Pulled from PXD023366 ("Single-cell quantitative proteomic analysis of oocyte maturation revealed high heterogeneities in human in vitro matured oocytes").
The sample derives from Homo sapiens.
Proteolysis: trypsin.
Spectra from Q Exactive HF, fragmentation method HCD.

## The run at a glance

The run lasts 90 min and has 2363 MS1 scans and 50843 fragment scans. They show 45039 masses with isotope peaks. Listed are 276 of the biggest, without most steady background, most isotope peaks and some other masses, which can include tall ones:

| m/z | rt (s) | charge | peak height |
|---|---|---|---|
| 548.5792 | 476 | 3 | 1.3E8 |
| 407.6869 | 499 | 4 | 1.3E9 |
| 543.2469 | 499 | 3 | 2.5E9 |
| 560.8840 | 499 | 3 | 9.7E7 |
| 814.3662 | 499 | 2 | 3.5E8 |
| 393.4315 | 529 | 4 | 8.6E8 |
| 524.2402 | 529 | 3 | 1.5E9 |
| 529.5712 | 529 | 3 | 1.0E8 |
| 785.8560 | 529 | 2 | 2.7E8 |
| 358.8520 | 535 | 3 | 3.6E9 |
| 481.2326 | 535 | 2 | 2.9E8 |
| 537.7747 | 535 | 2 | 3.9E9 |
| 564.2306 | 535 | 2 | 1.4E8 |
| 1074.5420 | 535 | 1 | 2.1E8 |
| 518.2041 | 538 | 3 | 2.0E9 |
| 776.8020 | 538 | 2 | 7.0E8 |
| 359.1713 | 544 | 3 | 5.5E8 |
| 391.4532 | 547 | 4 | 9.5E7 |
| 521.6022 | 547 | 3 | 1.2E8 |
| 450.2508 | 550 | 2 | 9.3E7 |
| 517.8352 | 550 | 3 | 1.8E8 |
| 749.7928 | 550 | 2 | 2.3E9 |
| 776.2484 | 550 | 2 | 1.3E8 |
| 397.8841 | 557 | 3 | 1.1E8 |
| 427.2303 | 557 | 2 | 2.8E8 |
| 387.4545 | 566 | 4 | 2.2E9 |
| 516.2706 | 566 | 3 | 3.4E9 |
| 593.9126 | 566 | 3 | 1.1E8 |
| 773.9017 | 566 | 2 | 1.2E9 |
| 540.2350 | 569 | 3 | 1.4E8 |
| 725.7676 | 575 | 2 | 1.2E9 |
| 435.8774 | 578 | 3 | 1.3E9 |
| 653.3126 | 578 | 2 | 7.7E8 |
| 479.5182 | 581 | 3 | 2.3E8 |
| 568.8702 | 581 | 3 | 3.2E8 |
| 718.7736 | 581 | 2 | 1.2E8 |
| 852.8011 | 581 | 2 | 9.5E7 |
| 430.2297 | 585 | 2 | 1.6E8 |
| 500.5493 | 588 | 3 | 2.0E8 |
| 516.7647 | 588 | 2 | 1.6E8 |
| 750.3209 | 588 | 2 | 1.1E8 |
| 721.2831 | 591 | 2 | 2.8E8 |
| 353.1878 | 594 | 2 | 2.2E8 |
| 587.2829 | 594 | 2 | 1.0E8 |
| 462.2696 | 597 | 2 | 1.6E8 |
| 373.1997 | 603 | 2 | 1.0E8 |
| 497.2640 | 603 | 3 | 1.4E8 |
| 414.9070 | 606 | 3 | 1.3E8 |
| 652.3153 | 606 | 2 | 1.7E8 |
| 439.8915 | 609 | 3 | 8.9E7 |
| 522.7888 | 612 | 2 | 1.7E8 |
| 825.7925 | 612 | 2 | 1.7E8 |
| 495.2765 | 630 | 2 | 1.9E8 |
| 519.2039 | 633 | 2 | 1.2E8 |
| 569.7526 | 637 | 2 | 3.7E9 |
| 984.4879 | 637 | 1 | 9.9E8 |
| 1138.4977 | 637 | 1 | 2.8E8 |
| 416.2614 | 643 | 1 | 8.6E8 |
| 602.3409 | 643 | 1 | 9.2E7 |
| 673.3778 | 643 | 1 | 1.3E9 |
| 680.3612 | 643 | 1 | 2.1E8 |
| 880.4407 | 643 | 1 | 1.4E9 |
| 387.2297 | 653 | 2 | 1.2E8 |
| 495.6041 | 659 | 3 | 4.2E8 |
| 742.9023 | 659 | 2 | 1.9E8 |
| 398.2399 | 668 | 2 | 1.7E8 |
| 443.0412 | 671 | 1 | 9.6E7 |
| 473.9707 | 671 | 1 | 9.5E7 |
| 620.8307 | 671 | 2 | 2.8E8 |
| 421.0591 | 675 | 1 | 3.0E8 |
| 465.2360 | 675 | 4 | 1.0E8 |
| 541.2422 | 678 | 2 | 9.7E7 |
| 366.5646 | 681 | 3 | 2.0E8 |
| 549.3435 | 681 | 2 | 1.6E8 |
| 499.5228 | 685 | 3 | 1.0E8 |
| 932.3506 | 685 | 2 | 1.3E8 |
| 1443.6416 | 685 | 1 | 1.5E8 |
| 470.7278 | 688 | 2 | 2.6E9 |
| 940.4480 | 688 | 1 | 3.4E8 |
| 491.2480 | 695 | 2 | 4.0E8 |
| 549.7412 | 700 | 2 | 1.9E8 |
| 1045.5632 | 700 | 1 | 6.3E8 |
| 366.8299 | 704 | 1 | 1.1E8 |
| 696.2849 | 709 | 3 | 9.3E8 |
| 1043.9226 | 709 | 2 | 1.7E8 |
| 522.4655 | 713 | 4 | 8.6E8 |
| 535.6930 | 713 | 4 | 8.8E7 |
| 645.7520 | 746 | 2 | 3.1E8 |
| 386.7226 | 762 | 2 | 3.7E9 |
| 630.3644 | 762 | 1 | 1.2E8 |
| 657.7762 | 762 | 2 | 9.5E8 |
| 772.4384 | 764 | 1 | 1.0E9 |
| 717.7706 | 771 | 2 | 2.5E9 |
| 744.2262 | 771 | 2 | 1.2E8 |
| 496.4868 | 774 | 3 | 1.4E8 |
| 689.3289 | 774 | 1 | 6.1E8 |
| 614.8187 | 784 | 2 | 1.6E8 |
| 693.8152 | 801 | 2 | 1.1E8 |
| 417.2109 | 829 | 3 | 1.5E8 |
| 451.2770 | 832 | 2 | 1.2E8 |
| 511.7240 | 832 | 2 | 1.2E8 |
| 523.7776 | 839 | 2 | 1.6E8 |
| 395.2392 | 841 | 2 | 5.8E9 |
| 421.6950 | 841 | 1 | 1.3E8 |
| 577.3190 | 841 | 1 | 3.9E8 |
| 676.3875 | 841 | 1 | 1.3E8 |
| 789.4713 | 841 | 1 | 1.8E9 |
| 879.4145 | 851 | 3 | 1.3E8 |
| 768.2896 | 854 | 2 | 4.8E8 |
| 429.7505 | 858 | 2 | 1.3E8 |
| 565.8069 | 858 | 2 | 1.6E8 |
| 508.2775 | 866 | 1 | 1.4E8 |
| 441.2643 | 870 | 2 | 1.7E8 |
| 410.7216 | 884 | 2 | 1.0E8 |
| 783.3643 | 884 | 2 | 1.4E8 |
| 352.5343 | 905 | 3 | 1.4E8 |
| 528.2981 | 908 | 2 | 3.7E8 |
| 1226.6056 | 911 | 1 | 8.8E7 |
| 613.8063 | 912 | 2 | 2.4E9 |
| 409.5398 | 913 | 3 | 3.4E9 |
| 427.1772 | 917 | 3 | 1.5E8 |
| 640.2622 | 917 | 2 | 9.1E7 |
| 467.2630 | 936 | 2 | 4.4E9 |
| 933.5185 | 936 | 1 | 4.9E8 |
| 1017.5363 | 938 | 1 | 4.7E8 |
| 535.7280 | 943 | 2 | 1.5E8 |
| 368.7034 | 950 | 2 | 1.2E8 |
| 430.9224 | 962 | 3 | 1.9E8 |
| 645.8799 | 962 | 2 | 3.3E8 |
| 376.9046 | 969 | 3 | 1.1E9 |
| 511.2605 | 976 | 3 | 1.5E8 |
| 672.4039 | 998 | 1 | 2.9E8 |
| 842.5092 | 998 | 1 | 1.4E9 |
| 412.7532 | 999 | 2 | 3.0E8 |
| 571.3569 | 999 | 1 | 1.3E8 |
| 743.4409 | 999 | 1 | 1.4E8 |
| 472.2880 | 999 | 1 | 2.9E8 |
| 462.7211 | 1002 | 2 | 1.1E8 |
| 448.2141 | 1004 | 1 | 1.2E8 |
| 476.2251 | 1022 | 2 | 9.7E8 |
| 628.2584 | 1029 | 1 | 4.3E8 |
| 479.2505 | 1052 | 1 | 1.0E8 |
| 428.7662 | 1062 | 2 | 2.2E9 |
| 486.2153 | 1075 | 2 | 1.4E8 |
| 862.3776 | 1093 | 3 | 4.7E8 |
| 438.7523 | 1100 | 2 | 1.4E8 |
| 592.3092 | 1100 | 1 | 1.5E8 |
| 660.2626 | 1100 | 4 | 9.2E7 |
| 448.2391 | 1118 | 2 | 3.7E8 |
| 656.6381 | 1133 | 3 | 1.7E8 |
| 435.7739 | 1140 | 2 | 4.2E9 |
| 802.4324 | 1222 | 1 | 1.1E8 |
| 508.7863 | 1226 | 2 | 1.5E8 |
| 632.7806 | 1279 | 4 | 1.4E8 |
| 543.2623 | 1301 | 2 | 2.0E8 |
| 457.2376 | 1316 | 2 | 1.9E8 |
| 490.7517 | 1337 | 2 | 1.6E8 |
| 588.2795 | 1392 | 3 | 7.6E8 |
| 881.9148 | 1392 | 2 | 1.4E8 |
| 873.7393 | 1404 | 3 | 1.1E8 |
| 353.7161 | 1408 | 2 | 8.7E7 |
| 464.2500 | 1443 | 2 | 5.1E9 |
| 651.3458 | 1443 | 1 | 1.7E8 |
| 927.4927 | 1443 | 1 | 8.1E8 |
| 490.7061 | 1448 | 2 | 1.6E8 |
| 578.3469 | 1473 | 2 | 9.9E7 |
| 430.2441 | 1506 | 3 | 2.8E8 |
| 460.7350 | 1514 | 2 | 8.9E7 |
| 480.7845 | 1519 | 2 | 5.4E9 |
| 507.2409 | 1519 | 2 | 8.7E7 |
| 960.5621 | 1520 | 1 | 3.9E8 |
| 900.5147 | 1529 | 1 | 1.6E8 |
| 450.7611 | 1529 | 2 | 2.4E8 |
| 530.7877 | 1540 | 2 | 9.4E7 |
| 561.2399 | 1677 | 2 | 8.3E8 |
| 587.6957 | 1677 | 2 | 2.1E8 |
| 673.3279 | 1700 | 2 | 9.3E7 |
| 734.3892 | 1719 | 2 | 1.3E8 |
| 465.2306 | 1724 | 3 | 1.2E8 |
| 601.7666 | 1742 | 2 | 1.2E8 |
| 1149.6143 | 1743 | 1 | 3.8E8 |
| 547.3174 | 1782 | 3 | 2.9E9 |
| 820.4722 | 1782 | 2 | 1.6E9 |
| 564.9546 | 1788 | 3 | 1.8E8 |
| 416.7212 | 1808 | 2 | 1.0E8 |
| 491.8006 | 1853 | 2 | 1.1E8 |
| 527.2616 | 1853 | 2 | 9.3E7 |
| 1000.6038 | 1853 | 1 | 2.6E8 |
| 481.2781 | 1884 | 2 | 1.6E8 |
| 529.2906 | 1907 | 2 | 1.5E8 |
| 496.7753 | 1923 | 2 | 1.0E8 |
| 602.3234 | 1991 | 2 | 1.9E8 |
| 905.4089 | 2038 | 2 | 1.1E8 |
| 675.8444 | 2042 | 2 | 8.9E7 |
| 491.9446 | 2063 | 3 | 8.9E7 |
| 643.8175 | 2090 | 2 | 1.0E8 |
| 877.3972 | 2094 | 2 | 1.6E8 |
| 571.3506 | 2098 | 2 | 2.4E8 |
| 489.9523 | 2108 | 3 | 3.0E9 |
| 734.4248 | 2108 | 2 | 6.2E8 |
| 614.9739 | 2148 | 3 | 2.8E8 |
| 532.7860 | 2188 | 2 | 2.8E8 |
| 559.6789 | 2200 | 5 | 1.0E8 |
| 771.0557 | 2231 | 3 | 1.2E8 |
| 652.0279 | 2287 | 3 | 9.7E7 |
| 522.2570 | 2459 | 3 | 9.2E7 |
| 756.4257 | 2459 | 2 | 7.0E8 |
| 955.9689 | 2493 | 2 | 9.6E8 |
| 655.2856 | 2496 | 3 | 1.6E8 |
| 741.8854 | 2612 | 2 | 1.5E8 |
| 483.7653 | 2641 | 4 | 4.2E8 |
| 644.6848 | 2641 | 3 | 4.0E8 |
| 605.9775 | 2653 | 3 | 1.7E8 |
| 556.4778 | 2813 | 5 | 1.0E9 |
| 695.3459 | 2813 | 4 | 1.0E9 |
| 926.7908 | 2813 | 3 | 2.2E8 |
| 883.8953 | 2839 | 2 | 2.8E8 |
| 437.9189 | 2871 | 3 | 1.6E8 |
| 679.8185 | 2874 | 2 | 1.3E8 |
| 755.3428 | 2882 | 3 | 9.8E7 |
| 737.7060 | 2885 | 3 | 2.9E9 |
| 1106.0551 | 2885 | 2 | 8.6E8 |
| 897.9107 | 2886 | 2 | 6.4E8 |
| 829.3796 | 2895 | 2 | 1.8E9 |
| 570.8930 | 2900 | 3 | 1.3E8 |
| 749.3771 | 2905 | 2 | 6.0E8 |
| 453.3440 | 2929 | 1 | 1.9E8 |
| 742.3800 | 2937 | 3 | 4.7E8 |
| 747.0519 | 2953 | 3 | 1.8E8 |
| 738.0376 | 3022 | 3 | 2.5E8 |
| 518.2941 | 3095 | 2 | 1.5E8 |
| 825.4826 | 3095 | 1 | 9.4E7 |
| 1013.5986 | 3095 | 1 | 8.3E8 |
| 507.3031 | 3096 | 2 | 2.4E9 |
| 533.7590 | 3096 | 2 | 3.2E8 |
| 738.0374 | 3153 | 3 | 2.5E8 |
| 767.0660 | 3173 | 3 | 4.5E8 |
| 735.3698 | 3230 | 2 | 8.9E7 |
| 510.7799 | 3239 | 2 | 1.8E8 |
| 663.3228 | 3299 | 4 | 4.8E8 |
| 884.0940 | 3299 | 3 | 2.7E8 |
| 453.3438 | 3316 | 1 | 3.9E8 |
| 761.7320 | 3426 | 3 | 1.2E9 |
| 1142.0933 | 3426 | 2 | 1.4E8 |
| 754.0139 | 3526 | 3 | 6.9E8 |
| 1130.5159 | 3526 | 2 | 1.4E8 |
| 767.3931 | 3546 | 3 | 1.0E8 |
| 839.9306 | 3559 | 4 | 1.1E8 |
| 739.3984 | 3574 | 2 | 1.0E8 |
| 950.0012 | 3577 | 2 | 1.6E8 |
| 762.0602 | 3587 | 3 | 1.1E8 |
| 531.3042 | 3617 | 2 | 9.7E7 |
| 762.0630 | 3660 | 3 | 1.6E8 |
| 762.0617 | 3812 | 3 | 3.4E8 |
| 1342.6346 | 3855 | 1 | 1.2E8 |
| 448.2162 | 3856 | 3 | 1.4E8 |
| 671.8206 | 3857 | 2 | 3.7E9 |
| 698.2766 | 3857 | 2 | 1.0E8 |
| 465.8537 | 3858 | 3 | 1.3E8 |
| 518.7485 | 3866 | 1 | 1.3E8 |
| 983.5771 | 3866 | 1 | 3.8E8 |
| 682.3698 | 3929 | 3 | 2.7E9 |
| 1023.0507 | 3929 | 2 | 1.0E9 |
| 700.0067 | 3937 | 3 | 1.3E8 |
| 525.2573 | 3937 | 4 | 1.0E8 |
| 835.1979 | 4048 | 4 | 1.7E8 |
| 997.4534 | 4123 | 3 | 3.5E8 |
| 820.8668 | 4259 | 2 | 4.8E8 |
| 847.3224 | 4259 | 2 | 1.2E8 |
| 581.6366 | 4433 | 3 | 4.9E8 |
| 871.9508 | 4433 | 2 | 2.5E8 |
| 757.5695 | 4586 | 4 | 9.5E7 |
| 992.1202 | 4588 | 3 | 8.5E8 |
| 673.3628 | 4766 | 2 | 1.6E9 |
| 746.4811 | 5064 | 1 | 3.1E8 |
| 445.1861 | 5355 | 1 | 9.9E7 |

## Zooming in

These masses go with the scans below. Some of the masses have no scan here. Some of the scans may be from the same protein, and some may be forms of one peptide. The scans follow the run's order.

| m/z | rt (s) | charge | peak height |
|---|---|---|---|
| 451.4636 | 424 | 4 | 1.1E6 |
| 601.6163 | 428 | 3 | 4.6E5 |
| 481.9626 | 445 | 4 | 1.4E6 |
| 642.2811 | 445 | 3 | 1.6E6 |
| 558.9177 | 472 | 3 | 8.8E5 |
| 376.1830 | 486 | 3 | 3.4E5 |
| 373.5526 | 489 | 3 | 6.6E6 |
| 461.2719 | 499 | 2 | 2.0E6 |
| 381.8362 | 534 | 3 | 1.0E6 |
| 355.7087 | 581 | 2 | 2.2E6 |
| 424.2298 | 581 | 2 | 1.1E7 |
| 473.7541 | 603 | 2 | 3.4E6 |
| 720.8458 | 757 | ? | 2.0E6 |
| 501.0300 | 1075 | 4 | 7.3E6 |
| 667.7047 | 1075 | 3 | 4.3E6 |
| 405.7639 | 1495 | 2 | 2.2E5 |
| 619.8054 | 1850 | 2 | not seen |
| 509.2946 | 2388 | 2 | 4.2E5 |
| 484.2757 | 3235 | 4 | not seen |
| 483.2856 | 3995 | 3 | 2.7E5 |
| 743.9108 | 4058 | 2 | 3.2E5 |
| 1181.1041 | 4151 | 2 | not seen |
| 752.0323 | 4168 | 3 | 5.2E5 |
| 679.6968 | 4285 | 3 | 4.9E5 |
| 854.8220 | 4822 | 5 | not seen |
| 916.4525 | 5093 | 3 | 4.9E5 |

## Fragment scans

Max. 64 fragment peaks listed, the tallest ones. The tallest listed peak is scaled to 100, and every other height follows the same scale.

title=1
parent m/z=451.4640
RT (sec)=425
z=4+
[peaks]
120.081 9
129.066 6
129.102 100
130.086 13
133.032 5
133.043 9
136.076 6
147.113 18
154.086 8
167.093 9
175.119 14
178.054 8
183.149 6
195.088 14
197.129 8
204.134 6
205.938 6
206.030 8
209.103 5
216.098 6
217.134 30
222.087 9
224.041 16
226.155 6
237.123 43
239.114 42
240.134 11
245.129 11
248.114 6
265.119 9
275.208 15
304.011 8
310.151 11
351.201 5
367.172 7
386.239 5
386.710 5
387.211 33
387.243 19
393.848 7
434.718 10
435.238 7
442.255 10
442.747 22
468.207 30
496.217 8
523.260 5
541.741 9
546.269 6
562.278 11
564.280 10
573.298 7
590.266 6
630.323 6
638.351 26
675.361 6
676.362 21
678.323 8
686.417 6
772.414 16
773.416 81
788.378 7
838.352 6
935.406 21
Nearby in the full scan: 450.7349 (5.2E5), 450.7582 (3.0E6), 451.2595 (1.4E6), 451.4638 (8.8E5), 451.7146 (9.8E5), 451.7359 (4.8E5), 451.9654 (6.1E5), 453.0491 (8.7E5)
Call: THAGEKPFPC[Carbamidomethyl]NEC[Carbamidomethyl]KK (99%)
Protein: Zinc finger protein 840 (ZNF840P, A6NDX5)
Ion assignments: [(147.113, "y_1"), (275.208, "y_2"), (435.238, "y_3"), (564.280, "y_4"), (678.323, "y_5"), (838.352, "y_6"), (935.406, "y_7"), (468.207, "y_7 2+"), (541.741, "y_8 2+"), (590.266, "y_9 2+"), (393.848, "y_9 3+"), (239.114, "b_2"), (310.151, "b_3"), (367.172, "b_4"), (496.217, "b_5"), (434.718, "b_8 2+"), (129.102, "y_1-H2O"), (130.086, "y_1-NH3"), (546.269, "y_4-H2O"), (120.081, "Imm-F"), (133.043, "Imm-C(cam)")]

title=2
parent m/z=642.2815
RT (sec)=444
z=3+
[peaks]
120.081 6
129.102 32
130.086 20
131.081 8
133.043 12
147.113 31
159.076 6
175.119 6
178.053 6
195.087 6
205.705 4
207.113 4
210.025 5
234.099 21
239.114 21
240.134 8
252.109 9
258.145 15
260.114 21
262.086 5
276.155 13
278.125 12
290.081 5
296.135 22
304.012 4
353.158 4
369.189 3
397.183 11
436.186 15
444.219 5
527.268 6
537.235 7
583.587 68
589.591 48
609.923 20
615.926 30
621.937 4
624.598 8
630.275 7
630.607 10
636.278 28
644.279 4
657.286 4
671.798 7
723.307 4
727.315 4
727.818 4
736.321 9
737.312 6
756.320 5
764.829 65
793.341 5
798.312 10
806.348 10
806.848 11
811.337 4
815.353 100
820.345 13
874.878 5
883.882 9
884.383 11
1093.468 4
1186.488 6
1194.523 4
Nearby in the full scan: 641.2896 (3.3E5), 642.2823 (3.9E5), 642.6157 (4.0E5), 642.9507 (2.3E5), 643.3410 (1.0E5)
Call: GTHTGERPYQC[Carbamidomethyl]TTC[Carbamidomethyl]EK (99%)
Protein: Zinc finger protein 840 (ZNF840P, A6NDX5)
Ion assignments: [(147.113, "y_1"), (276.155, "y_2"), (436.186, "y_3"), (537.235, "y_4"), (798.312, "y_6"), (1186.488, "y_9"), (671.798, "y_10 2+"), (736.321, "y_11 2+"), (764.829, "y_12 2+"), (815.353, "y_13 2+"), (883.882, "y_14 2+"), (589.591, "y_14 3+"), (159.076, "b_2"), (296.135, "b_3"), (397.183, "b_4"), (644.279, "b_11 2+"), (129.102, "y_1-H2O"), (130.086, "y_1-NH3"), (258.145, "y_2-H2O"), (260.114, "y_4-H2O 2+"), (727.315, "y_11-H2O 2+"), (756.320, "y_12-NH3 2+"), (806.348, "y_13-H2O 2+"), (806.848, "y_13-NH3 2+"), (874.878, "y_14-H2O 2+"), (278.125, "b_3-H2O"), (131.081, "a_2"), (369.189, "a_4"), (636.278, "precursor-H2O 3+"), (239.114, "TH internal"), (262.086, "C[Carbamidomethyl]T internal"), (290.081, "C[Carbamidomethyl]E internal"), (444.219, "TGER internal"), (133.043, "Imm-C(cam)"), (727.818, "y_11-H2O 2+ 13C"), (884.383, "y_14 2+ 13C")]

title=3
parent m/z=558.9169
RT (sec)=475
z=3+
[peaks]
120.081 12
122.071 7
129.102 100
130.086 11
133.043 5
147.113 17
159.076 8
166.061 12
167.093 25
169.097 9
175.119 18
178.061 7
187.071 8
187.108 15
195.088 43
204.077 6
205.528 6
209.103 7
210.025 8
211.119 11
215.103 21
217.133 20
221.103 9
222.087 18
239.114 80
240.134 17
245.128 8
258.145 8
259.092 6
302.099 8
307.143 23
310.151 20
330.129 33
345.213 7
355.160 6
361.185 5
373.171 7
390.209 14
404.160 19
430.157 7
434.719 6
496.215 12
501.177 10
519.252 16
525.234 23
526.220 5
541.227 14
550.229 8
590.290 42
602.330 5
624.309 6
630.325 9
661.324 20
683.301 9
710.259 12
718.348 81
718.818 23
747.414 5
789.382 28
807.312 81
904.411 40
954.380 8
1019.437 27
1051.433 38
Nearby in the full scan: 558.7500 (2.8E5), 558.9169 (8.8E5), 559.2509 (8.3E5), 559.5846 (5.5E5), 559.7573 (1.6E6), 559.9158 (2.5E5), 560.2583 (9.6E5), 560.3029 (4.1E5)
Against scan 1, this peptide measures about 128.10 Da lighter. Recurring here: that scan's b_2, b_3, b_5, b_8 2+ and y_1. Moved by the same mass, divided by the ion's charge: scan 1's y_3 to 307.143 (y_2 here), y_5 to 550.229 (y_4 here), y_6 to 710.259 (y_5 here), y_7 to 807.312 (y_6 here), y_7 2+ to 404.160 (y_6 2+ here).
Call: THAGEKPFPC[Carbamidomethyl]NEC[Carbamidomethyl]K (99%)
Protein: Zinc finger protein 840 (ZNF840P, A6NDX5)
Ion assignments: [(147.113, "y_1"), (307.143, "y_2"), (550.229, "y_4"), (710.259, "y_5"), (807.312, "y_6"), (404.160, "y_6 2+"), (954.380, "y_7"), (1051.433, "y_8"), (526.220, "y_8 2+"), (683.301, "y_11 2+"), (718.818, "y_12 2+"), (525.234, "y_13 3+"), (239.114, "b_2"), (310.151, "b_3"), (496.215, "b_5"), (624.309, "b_6"), (361.185, "b_7 2+"), (434.719, "b_8 2+"), (129.102, "y_1-H2O"), (130.086, "y_1-NH3"), (221.103, "b_2-H2O"), (211.119, "a_2"), (501.177, "PC[Carbamidomethyl]NE internal"), (120.081, "Imm-F"), (133.043, "Imm-C(cam)")]
Likely interfering peptide: VDDAGAAESQR/2 at m/z 559.76, with y_1 175.119, b_2 215.103, b_3 330.129, y_3 390.209, y_4 519.252, y_5 590.290, y_6 661.324, y_7 718.348, y_8 789.382, y_9 904.411, y_10 1019.437

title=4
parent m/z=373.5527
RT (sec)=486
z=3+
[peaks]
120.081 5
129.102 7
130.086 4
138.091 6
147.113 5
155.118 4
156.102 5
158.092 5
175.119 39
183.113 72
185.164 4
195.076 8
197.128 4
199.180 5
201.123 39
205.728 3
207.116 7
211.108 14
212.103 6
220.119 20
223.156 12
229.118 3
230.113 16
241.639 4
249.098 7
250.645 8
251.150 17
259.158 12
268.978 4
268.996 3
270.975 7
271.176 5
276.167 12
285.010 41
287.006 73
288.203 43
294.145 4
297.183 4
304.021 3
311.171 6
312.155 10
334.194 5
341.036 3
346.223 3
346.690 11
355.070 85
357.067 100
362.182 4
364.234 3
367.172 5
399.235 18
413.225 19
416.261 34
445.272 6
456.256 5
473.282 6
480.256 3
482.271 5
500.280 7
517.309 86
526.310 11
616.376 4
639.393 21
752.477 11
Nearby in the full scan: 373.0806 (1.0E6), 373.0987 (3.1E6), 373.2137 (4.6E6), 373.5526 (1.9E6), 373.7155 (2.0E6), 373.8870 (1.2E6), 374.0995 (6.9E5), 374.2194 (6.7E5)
Call: TQHLLIHTR (99%)
Protein: Zinc finger protein 840 (ZNF840P, A6NDX5)
Ion assignments: [(175.119, "y_1"), (276.167, "y_2"), (413.225, "y_3"), (207.116, "y_3 2+"), (526.310, "y_4"), (639.393, "y_5"), (752.477, "y_6"), (445.272, "y_7 2+"), (297.183, "y_7 3+"), (230.113, "b_2"), (367.172, "b_3"), (480.256, "b_4"), (158.092, "y_1-NH3"), (212.103, "b_2-H2O")]

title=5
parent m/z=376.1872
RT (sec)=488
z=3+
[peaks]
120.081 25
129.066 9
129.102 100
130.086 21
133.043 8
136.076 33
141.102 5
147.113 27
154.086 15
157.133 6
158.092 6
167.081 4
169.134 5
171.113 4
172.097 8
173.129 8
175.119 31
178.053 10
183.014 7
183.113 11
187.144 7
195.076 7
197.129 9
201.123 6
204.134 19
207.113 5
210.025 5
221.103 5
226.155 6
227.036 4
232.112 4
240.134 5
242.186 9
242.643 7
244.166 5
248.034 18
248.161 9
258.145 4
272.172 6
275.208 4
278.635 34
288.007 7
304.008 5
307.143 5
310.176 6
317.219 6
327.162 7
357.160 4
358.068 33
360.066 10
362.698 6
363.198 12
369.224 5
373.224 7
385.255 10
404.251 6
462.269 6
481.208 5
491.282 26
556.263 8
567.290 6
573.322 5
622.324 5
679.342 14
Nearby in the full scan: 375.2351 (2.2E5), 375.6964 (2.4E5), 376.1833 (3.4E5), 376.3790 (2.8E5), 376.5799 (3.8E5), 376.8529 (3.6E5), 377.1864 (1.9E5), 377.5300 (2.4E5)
Call: KPFIC[Carbamidomethyl]SSC[Carbamidomethyl]K (90%)
Protein: Zinc finger protein 840 (ZNF840P, A6NDX5)
Ion assignments: [(147.113, "y_1"), (307.143, "y_2"), (481.208, "y_4"), (226.155, "b_2"), (373.224, "b_3"), (129.102, "y_1-H2O"), (130.086, "y_1-NH3"), (120.081, "Imm-F"), (133.043, "Imm-C(cam)")]

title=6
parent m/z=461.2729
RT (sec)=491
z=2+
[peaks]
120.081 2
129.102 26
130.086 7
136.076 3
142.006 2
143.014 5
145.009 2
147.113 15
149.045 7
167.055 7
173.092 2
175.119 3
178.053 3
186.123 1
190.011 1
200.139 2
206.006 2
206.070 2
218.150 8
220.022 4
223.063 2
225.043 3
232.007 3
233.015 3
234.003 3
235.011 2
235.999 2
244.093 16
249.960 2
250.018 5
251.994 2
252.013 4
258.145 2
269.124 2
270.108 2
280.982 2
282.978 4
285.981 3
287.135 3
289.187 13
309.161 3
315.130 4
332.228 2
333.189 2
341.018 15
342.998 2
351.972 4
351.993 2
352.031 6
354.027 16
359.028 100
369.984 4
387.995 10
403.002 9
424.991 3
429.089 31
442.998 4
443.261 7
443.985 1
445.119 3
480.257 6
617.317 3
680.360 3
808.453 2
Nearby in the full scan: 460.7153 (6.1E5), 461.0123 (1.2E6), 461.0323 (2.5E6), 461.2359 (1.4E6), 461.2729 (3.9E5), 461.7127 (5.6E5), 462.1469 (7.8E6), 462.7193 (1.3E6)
Call: IKEYIQK (60%)
Ion assignments: [(147.113, "y_1"), (680.360, "y_5"), (808.453, "y_6"), (129.102, "y_1-H2O"), (130.086, "y_1-NH3"), (258.145, "y_2-NH3"), (136.076, "Imm-Y")]

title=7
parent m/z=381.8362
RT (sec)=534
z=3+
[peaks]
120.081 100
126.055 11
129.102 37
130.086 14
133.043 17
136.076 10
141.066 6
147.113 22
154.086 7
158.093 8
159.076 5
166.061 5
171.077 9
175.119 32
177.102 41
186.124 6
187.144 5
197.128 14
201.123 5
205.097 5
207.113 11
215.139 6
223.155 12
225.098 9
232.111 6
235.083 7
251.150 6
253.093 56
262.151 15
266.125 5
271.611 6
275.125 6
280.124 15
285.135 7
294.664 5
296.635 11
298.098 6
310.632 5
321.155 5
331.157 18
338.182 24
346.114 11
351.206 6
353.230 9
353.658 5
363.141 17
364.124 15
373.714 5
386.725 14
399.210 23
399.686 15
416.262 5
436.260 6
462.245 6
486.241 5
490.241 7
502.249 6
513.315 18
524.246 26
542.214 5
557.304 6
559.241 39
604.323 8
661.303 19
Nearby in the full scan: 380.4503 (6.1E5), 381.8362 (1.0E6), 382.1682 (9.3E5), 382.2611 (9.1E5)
Call: [Gln->pyro-Glu]-QSFHHGEYR (99%)
Protein: Zinc finger protein 840 (ZNF840P, A6NDX5)
Ion assignments: [(175.119, "y_1"), (338.182, "y_2"), (524.246, "y_4"), (661.303, "y_5"), (331.157, "y_5 2+"), (399.686, "y_6 2+"), (310.632, "b_5 2+"), (158.093, "y_1-NH3"), (321.155, "y_2-NH3"), (171.077, "a_2"), (120.081, "Imm-F"), (136.076, "Imm-Y")]

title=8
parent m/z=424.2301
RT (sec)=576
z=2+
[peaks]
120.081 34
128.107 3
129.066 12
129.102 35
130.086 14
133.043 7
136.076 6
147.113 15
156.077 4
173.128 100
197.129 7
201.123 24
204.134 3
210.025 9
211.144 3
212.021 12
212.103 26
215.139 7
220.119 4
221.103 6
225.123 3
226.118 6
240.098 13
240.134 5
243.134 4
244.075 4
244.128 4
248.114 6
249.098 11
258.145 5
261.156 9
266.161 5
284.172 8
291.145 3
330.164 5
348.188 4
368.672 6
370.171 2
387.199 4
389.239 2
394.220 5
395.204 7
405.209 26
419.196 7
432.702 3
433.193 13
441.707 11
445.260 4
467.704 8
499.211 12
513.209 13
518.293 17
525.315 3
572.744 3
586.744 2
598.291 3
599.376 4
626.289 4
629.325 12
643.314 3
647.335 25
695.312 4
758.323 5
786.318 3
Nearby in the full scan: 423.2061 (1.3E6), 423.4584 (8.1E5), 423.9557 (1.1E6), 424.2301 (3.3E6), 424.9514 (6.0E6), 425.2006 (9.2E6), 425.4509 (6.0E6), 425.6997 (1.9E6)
Call: SLEIGSNK (99%)
Protein: NACHT, LRR and PYD domains-containing protein 11 (NLRP11, P59045)
Ion assignments: [(147.113, "y_1"), (261.156, "y_2"), (348.188, "y_3"), (405.209, "y_4"), (518.293, "y_5"), (647.335, "y_6"), (201.123, "b_2"), (330.164, "b_3"), (129.102, "y_1-H2O"), (130.086, "y_1-NH3"), (244.128, "y_2-NH3"), (387.199, "y_4-H2O"), (629.325, "y_6-H2O"), (173.128, "a_2"), (215.139, "LE-CO internal"), (225.123, "LE-H2O internal"), (240.134, "IGS-H2O internal"), (243.134, "LE internal"), (258.145, "IGS internal")]

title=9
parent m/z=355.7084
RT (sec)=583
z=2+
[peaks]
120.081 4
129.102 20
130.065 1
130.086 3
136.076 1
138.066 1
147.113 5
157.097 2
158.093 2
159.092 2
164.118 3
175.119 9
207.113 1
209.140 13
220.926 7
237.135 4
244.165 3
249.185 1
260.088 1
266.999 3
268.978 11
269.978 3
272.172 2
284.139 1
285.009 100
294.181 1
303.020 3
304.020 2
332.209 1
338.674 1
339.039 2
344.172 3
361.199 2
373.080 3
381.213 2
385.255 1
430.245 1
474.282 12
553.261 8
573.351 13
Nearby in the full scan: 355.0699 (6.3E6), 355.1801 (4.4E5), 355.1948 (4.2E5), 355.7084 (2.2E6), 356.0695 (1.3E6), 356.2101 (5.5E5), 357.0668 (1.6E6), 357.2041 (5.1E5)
Call: HAARAGK (50%)
Protein: Espin (ESPN, B1AK53), if the peptide is right
Ion assignments: [(147.113, "y_1"), (573.351, "y_6"), (129.102, "y_1-H2O"), (130.086, "y_1-NH3")]

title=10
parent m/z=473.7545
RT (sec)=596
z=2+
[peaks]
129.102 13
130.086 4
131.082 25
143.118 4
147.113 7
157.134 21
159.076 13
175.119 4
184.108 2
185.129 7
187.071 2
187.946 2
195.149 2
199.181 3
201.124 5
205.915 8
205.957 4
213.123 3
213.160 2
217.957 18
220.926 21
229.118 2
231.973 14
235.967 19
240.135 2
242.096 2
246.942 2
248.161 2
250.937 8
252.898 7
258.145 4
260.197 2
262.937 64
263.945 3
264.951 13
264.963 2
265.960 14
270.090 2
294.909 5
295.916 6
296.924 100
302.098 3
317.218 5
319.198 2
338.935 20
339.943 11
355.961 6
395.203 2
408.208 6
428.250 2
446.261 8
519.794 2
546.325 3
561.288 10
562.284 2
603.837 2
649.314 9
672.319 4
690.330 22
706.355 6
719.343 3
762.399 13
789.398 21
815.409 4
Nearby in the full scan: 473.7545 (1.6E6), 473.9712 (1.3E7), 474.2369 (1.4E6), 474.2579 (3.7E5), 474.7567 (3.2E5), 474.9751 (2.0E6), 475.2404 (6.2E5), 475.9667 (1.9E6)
Call: KEEERQK (55%)
Protein: Espin (ESPN, B1AK53), if the peptide is right
Ion assignments: [(147.113, "y_1"), (258.145, "b_2"), (672.319, "b_5"), (129.102, "y_1-H2O"), (130.086, "y_1-NH3"), (240.135, "b_2-H2O")]

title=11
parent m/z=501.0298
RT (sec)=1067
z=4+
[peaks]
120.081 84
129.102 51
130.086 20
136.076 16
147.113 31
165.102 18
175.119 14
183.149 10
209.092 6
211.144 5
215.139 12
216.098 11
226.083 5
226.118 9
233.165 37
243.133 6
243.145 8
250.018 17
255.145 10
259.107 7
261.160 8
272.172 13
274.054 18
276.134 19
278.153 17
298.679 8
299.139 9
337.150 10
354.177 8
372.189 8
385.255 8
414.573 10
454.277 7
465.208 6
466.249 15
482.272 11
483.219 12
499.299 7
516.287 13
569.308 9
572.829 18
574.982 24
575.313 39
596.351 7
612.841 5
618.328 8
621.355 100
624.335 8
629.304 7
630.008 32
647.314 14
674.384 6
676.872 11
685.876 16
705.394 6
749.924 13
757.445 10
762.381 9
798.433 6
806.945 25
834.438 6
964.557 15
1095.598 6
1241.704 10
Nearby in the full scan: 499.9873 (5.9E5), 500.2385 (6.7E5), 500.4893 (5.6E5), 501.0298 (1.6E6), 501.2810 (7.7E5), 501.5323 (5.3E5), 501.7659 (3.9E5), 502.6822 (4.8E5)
Call: IFQNKEPLIRPTASQMK (99%)
Protein: NACHT, LRR and PYD domains-containing protein 11 (NLRP11, P59045)
Ion assignments: [(147.113, "y_1"), (278.153, "y_2"), (762.381, "y_7"), (516.287, "y_9 2+"), (572.829, "y_10 2+"), (1241.704, "y_11"), (621.355, "y_11 2+"), (414.573, "y_11 3+"), (685.876, "y_12 2+"), (749.924, "y_13 2+"), (806.945, "y_14 2+"), (630.008, "y_16 3+"), (261.160, "b_2"), (129.102, "y_1-H2O"), (130.086, "y_1-NH3"), (647.314, "y_6-H2O"), (612.841, "y_11-NH3 2+"), (676.872, "y_12-H2O 2+"), (372.189, "b_3-NH3"), (233.165, "a_2"), (183.149, "PL-CO internal"), (211.144, "PL internal"), (216.098, "SQ internal"), (243.145, "NK internal"), (276.134, "FQ internal"), (120.081, "Imm-F")]

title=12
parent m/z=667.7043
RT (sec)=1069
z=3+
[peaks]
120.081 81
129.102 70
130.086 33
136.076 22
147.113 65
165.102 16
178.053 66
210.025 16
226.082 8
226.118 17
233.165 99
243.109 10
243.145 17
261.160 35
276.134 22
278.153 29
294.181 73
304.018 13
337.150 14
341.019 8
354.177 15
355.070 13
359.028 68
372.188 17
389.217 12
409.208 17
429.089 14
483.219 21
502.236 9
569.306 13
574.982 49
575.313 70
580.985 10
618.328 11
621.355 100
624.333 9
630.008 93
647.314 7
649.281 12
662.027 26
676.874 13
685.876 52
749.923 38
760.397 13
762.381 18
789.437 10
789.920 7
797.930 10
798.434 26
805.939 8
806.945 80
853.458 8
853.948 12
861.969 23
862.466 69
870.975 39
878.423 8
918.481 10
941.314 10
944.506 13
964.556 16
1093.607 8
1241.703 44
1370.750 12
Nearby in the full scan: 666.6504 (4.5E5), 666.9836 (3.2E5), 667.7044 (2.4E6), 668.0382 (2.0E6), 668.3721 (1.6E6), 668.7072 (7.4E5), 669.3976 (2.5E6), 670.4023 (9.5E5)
The same neutral mass as scan 11, at another charge and at about the same time. Shared peaks include that scan's y_2, y_7, y_11, y_11 2+, y_12 2+, y_13 2+, y_14 2+ and y_16 3+.
Call: IFQNKEPLIRPTASQMK (99%)
Protein: NACHT, LRR and PYD domains-containing protein 11 (NLRP11, P59045)
Ion assignments: [(147.113, "y_1"), (278.153, "y_2"), (762.381, "y_7"), (918.481, "y_8"), (1241.703, "y_11"), (621.355, "y_11 2+"), (1370.750, "y_12"), (685.876, "y_12 2+"), (749.923, "y_13 2+"), (806.945, "y_14 2+"), (870.975, "y_15 2+"), (580.985, "y_15 3+"), (944.506, "y_16 2+"), (630.008, "y_16 3+"), (261.160, "b_2"), (389.217, "b_3"), (760.397, "b_6"), (129.102, "y_1-H2O"), (130.086, "y_1-NH3"), (647.314, "y_6-H2O"), (676.874, "y_12-H2O 2+"), (861.969, "y_15-H2O 2+"), (372.188, "b_3-NH3"), (789.437, "b_14-H2O 2+"), (233.165, "a_2"), (662.027, "precursor-NH3 3+"), (243.109, "QN internal"), (243.145, "NK internal"), (276.134, "FQ internal"), (120.081, "Imm-F")]

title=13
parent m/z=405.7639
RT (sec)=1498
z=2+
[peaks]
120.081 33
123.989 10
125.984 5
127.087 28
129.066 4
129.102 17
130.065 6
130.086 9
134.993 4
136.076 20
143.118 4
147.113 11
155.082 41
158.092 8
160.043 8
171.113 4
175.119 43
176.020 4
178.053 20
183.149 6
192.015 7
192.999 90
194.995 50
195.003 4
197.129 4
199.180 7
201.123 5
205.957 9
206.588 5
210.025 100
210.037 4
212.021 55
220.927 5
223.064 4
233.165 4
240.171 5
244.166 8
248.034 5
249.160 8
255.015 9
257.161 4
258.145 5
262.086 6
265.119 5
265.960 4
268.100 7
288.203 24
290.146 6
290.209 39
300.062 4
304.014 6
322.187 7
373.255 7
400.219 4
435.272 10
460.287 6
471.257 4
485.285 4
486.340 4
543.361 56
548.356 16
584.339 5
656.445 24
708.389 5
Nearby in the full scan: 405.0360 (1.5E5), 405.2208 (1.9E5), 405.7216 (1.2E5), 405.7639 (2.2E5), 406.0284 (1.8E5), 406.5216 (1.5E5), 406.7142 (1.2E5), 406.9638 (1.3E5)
Call: GPIGLVVR (99%)
Protein: Protein-glutamine gamma-glutamyltransferase Z (TGM7, Q96PF1)
Ion assignments: [(175.119, "y_1"), (373.255, "y_3"), (486.340, "y_4"), (543.361, "y_5"), (656.445, "y_6"), (155.082, "b_2"), (158.092, "y_1-NH3"), (257.161, "y_2-NH3"), (127.087, "a_2"), (240.171, "a_3")]

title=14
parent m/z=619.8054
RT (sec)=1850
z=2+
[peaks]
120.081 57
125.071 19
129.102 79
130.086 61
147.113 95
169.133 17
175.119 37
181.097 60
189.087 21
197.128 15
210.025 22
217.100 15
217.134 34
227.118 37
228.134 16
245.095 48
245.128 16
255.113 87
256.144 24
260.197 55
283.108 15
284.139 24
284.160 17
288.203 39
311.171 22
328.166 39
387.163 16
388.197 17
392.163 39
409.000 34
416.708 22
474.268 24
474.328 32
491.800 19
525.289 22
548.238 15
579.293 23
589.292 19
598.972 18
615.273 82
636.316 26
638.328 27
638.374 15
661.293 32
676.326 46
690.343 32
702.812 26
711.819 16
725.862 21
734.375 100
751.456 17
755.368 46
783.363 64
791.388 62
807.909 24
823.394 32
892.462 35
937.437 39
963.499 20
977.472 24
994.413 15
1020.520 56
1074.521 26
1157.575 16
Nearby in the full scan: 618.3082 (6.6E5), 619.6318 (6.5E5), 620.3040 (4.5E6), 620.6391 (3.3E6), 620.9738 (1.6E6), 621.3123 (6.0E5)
Call: STLNFSGEDLR (90%)
Protein: NACHT, LRR and PYD domains-containing protein 11 (NLRP11, P59045)
Ion assignments: [(175.119, "y_1"), (288.203, "y_2"), (589.292, "y_5"), (676.326, "y_6"), (823.394, "y_7"), (937.437, "y_8"), (189.087, "b_2"), (284.160, "b_3-H2O"), (120.081, "Imm-F")]

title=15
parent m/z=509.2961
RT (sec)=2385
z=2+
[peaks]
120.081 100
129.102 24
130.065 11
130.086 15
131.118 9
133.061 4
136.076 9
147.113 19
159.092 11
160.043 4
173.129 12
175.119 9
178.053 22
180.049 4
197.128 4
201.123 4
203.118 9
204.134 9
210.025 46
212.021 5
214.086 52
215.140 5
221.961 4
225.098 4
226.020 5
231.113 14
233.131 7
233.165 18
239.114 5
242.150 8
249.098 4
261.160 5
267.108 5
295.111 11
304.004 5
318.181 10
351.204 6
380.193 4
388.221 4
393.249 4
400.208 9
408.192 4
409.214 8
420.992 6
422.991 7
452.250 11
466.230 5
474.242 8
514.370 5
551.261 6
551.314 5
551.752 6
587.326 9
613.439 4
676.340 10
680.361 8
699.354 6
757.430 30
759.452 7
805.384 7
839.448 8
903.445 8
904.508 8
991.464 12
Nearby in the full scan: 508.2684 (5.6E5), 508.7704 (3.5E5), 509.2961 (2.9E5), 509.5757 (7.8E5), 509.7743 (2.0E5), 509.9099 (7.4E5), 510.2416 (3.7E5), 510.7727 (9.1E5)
Call: IFGLLNANR (80%)
Protein: NACHT, LRR and PYD domains-containing protein 11 (NLRP11, P59045), if the peptide is right
Ion assignments: [(175.119, "y_1"), (474.242, "y_4"), (587.326, "y_5"), (757.430, "y_7"), (904.508, "y_8"), (261.160, "b_2"), (318.181, "b_3"), (233.165, "a_2"), (120.081, "Imm-F")]

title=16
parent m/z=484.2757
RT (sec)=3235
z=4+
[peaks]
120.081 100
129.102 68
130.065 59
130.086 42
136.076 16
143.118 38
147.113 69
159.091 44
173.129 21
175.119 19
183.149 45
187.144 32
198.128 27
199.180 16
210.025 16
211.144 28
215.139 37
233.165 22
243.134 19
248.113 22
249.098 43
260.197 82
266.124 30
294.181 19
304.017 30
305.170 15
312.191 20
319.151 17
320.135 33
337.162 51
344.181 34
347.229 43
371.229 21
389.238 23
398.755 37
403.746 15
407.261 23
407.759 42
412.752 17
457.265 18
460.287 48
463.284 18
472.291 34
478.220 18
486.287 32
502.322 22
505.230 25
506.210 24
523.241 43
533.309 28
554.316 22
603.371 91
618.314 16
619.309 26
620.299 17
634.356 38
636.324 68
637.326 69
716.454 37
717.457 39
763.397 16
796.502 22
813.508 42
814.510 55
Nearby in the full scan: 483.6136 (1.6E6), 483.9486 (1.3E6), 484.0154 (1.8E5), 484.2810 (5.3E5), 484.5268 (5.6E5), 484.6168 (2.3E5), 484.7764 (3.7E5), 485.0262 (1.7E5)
Call: ERKPSLIFLSETWSLK (99%)
Protein: NACHT, LRR and PYD domains-containing protein 11 (NLRP11, P59045)
Ion assignments: [(147.113, "y_1"), (260.197, "y_2"), (347.229, "y_3"), (533.309, "y_4"), (634.356, "y_5"), (763.397, "y_6"), (412.752, "b_7 2+"), (486.287, "b_8 2+"), (129.102, "y_1-H2O"), (130.086, "y_1-NH3"), (403.746, "b_7-H2O 2+"), (120.081, "Imm-F"), (159.091, "Imm-W")]
Likely interfering peptide: QHAWLPLTIEIK/3 at m/z 483.61, with b_2 266.124, b_3 337.162, y_3 389.238, y_4 502.322, b_4 523.241, y_5 603.371, b_5 636.324, y_6 716.454, y_7 813.508

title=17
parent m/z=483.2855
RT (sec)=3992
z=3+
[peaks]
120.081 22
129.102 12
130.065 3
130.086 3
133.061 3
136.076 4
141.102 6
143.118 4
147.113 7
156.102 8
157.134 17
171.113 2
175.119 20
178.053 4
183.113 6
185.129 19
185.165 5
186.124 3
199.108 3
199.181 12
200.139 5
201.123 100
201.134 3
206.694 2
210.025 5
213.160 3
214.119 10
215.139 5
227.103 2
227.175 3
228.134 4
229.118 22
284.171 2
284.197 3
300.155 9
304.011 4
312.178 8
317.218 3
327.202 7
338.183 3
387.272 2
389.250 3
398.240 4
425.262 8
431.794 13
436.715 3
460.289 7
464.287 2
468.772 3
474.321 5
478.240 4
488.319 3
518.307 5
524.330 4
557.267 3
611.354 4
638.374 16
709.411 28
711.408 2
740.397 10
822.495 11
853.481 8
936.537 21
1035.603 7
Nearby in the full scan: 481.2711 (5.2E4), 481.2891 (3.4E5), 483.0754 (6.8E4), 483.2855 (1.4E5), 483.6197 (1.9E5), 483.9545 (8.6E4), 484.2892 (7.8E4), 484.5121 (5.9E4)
Call: DIALVNLANVLHR (99%)
Protein: Isoform 2 of Tetratricopeptide repeat protein 17 (TTC17, Q96AE7-2) (or a close relative)
Ion assignments: [(175.119, "y_1"), (312.178, "y_2"), (425.262, "y_3"), (524.330, "y_4"), (638.374, "y_5"), (709.411, "y_6"), (822.495, "y_7"), (936.537, "y_8"), (468.772, "y_8 2+"), (1035.603, "y_9"), (518.307, "y_9 2+"), (229.118, "b_2"), (300.155, "b_3"), (201.123, "a_2"), (157.134, "IA-CO internal"), (185.129, "IA internal"), (185.165, "LV-CO internal"), (186.124, "VN-CO internal"), (200.139, "NL-CO internal"), (213.160, "LV internal"), (214.119, "VN internal"), (228.134, "NL internal"), (284.197, "ALV internal"), (327.202, "LVN internal"), (398.240, "ALVN internal")]
Likely interfering peptide: ILEFFGLK/2 at m/z 483.79, with y_1 147.113, b_2 227.175, y_3 317.218, y_4 464.287, y_5 611.354, y_6 740.397, y_7 853.481

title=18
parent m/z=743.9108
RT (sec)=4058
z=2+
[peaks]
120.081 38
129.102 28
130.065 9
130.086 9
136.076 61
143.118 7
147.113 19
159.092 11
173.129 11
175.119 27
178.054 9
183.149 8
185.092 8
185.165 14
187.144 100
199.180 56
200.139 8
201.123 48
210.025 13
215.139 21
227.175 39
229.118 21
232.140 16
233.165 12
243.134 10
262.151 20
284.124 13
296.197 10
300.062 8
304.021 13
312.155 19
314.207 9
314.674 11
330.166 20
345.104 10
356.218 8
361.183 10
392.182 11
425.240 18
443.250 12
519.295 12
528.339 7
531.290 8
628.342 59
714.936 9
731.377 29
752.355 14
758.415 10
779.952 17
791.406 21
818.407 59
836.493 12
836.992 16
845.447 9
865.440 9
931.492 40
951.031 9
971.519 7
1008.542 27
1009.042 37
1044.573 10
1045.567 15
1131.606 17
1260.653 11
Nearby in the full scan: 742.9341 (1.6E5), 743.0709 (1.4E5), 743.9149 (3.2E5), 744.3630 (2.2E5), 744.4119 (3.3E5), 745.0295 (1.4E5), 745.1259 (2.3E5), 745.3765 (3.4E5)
Call: LLESLISPDC[Carbamidomethyl]VLK (99%)
Protein: NACHT, LRR and PYD domains-containing protein 11 (NLRP11, P59045)
Ion assignments: [(147.113, "y_1"), (519.295, "y_4"), (731.377, "y_6"), (818.407, "y_7"), (931.492, "y_8"), (1044.573, "y_9"), (1131.606, "y_10"), (1260.653, "y_11"), (227.175, "b_2"), (356.218, "b_3"), (443.250, "b_4"), (129.102, "y_1-H2O"), (130.086, "y_1-NH3"), (425.240, "b_4-H2O"), (199.180, "a_2"), (296.197, "SLI-H2O internal"), (312.155, "LES-H2O internal"), (314.207, "SLI internal"), (330.166, "LES internal")]

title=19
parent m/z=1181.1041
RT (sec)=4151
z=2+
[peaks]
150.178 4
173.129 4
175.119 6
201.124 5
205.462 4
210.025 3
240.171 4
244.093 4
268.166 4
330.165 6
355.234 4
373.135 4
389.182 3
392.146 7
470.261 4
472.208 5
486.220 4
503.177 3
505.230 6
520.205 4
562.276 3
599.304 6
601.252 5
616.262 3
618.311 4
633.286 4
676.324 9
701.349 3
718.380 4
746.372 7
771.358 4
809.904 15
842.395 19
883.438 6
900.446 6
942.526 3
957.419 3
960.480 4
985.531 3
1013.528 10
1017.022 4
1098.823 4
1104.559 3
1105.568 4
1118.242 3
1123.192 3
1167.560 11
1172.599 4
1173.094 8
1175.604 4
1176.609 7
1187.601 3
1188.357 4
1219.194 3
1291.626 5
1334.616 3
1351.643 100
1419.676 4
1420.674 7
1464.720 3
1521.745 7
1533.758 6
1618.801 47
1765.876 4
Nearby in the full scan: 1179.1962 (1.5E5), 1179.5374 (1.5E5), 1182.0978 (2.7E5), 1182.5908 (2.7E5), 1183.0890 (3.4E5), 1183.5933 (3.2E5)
Call: SLEIGSNKIEDAGMQLLC[Carbamidomethyl]GGLR (90%)
Protein: NACHT, LRR and PYD domains-containing protein 11 (NLRP11, P59045)
Ion assignments: [(175.119, "y_1"), (562.276, "y_5"), (1104.559, "y_10"), (1175.604, "y_11"), (1419.676, "y_13"), (201.124, "b_2"), (330.165, "b_3"), (701.349, "b_7"), (942.526, "b_9"), (173.129, "a_2"), (1172.599, "precursor-NH3 2+"), (1105.568, "y_10 13C"), (1173.094, "precursor-NH3 2+ 13C")]

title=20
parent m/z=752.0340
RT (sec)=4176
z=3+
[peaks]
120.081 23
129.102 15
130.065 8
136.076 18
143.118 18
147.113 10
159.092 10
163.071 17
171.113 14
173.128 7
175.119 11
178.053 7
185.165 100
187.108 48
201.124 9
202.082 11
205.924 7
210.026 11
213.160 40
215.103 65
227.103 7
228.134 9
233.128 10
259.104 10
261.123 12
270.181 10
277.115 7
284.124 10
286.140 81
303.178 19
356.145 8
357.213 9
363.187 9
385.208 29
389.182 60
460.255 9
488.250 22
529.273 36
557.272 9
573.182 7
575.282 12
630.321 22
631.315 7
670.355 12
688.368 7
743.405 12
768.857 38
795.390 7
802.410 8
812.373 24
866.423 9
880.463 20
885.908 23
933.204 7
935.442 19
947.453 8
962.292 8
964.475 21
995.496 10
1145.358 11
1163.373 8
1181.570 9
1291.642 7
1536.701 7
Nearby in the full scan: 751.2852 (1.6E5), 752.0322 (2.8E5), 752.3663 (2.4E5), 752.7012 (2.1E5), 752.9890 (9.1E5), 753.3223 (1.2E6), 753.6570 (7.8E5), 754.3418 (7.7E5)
Call: DVAVVFSPEEWDHLTPEQR (99%)
Protein: Zinc finger protein 840 (ZNF840P, A6NDX5)
Ion assignments: [(175.119, "y_1"), (303.178, "y_2"), (529.273, "y_4"), (630.321, "y_5"), (743.405, "y_6"), (880.463, "y_7"), (995.496, "y_8"), (1181.570, "y_9"), (1536.701, "y_12"), (768.857, "y_12 2+"), (812.373, "y_13 2+"), (885.908, "y_14 2+"), (935.442, "y_15 2+"), (215.103, "b_2"), (286.140, "b_3"), (385.208, "b_4"), (187.108, "a_2"), (357.213, "a_4"), (143.118, "VA-CO internal"), (171.113, "VA internal"), (227.103, "PE internal"), (270.181, "VAV internal"), (356.145, "PEE internal"), (120.081, "Imm-F"), (159.092, "Imm-W")]

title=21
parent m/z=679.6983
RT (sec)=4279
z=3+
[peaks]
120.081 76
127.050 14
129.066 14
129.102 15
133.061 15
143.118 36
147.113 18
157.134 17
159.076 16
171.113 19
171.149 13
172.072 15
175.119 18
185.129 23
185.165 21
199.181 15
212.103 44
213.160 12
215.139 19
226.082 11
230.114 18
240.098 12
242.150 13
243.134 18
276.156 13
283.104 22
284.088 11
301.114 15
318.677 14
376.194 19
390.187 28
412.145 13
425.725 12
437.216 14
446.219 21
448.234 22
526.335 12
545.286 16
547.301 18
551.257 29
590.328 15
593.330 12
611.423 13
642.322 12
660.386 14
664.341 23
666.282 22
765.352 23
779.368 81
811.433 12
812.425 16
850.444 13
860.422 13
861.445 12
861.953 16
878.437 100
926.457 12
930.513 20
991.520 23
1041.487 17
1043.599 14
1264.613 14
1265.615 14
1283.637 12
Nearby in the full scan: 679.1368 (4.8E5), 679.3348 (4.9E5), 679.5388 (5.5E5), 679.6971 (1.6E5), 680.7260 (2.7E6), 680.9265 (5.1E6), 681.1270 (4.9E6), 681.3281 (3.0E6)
Call: ASAALQLVHEDEILVGLCR (99%)
Protein: NACHT, LRR and PYD domains-containing protein 11 (NLRP11, P59045)
Ion assignments: [(175.119, "y_1"), (448.234, "y_4"), (547.301, "y_5"), (660.386, "y_6"), (1283.637, "y_11"), (642.322, "y_11 2+"), (812.425, "y_14 2+"), (159.076, "b_2"), (230.114, "b_3"), (1264.613, "b_12"), (212.103, "b_3-H2O"), (1265.615, "b_12 13C")]

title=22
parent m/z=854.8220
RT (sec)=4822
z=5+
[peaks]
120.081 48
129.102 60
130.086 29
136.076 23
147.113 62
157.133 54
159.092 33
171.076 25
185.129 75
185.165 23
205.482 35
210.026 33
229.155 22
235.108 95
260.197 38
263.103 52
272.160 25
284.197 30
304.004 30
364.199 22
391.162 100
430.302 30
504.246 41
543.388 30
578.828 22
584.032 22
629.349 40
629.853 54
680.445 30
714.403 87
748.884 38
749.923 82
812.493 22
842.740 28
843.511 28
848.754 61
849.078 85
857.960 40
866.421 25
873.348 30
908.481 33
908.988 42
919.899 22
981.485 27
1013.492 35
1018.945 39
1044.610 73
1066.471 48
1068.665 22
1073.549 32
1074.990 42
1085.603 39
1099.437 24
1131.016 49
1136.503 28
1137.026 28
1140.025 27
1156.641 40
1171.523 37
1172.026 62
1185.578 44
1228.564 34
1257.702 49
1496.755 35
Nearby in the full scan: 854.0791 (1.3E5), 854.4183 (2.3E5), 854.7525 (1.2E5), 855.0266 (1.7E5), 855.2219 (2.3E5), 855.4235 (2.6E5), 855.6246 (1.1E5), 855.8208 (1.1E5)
Call: DFQLC[Carbamidomethyl]C[Carbamidomethyl]QTPTDLHAHFLADALTSEAGLTANQYHLGLLK (90%)
Protein: NACHT, LRR and PYD domains-containing protein 11 (NLRP11, P59045)
Ion assignments: [(147.113, "y_1"), (260.197, "y_2"), (430.302, "y_4"), (543.388, "y_5"), (680.445, "y_6"), (843.511, "y_7"), (1085.603, "y_9"), (1156.641, "y_10"), (578.828, "y_10 2+"), (1257.702, "y_11"), (629.349, "y_11 2+"), (714.403, "y_13 2+"), (749.923, "y_14 2+"), (857.960, "y_16 2+"), (908.481, "y_17 2+"), (263.103, "b_2"), (391.162, "b_3"), (504.246, "b_4"), (1171.523, "b_20 2+"), (129.102, "y_1-H2O"), (130.086, "y_1-NH3"), (235.108, "a_2"), (157.133, "LA-CO internal"), (185.129, "LA internal"), (272.160, "GLT internal"), (284.197, "LGL internal"), (120.081, "Imm-F"), (136.076, "Imm-Y"), (629.853, "y_11 2+ 13C"), (908.988, "y_17 2+ 13C"), (1172.026, "b_20 2+ 13C")]

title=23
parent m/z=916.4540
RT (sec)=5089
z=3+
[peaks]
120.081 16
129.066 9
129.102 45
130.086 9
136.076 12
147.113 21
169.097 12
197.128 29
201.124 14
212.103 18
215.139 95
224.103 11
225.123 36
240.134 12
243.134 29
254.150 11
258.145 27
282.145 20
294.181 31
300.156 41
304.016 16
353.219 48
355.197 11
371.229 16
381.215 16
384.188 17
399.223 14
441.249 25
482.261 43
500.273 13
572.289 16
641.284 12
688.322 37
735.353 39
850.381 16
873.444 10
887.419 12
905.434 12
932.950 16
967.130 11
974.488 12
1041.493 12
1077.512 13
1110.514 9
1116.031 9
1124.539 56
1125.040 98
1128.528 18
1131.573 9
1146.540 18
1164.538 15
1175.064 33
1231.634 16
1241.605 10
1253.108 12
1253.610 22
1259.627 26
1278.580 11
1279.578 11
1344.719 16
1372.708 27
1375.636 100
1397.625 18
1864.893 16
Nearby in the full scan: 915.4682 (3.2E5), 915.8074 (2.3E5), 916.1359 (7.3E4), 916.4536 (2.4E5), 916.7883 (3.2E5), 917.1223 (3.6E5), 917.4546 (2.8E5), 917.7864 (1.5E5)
Call: no reliable match

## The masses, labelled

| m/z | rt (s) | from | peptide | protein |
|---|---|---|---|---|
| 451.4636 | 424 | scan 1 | THAGEKPFPC[Carbamidomethyl]NEC[Carbamidomethyl]KK | ZNF840P |
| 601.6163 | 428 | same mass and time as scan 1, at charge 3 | THAGEKPFPC[Carbamidomethyl]NEC[Carbamidomethyl]KK | ZNF840P |
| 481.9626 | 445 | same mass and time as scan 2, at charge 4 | GTHTGERPYQC[Carbamidomethyl]TTC[Carbamidomethyl]EK | ZNF840P |
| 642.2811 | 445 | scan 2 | GTHTGERPYQC[Carbamidomethyl]TTC[Carbamidomethyl]EK | ZNF840P |
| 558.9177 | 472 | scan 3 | THAGEKPFPC[Carbamidomethyl]NEC[Carbamidomethyl]K | ZNF840P |
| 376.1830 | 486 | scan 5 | KPFIC[Carbamidomethyl]SSC[Carbamidomethyl]K | ZNF840P |
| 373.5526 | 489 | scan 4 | TQHLLIHTR | ZNF840P |
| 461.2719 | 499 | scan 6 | IKEYIQK (uncertain) | - |
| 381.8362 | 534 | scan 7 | [Gln->pyro-Glu]-QSFHHGEYR | ZNF840P |
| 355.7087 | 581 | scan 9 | HAARAGK (uncertain) | ESPN, if the peptide is right |
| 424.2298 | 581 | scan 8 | SLEIGSNK | NLRP11 |
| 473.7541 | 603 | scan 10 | KEEERQK (uncertain) | ESPN, if the peptide is right |
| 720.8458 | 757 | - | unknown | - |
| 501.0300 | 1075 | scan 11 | IFQNKEPLIRPTASQMK | NLRP11 |
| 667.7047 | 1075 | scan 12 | IFQNKEPLIRPTASQMK | NLRP11 |
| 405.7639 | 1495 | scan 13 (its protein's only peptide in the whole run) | GPIGLVVR | TGM7 (rests on one peptide) |
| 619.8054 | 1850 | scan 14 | STLNFSGEDLR | NLRP11 |
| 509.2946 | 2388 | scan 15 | IFGLLNANR (uncertain) | NLRP11, if the peptide is right |
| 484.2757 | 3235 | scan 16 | ERKPSLIFLSETWSLK | NLRP11 |
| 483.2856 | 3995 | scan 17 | DIALVNLANVLHR | TTC17 (or a close relative) |
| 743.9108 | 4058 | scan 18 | LLESLISPDC[Carbamidomethyl]VLK | NLRP11 |
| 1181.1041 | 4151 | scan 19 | SLEIGSNKIEDAGMQLLC[Carbamidomethyl]GGLR | NLRP11 |
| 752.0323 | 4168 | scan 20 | DVAVVFSPEEWDHLTPEQR | ZNF840P |
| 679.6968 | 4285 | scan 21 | ASAALQLVHEDEILVGLCR | NLRP11 |
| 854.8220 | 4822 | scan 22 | DFQLC[Carbamidomethyl]C[Carbamidomethyl]QTPTDLHAHFLADALTSEAGLTANQYHLGLLK | NLRP11 |
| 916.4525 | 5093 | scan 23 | unknown | - |

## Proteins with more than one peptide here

- Scans 1, 2, 3, 4, 5, 7 and 20: 7 peptides of Zinc finger protein 840 (ZNF840P, A6NDX5). These scans cover residues 46-64, 134-142, 293-301, 409-424, 542-556 and 575-583 of its 716 residues.
- Scans 8, 11, 12, 14, 16, 18, 19, 21 and 22: 8 peptides of NACHT, LRR and PYD domains-containing protein 11 (NLRP11, P59045). These scans cover residues 319-337, 358-395, 408-418, 601-617, 864-885, 937-949 and 971-986 of its 1033 residues. Scan 15 may belong here too.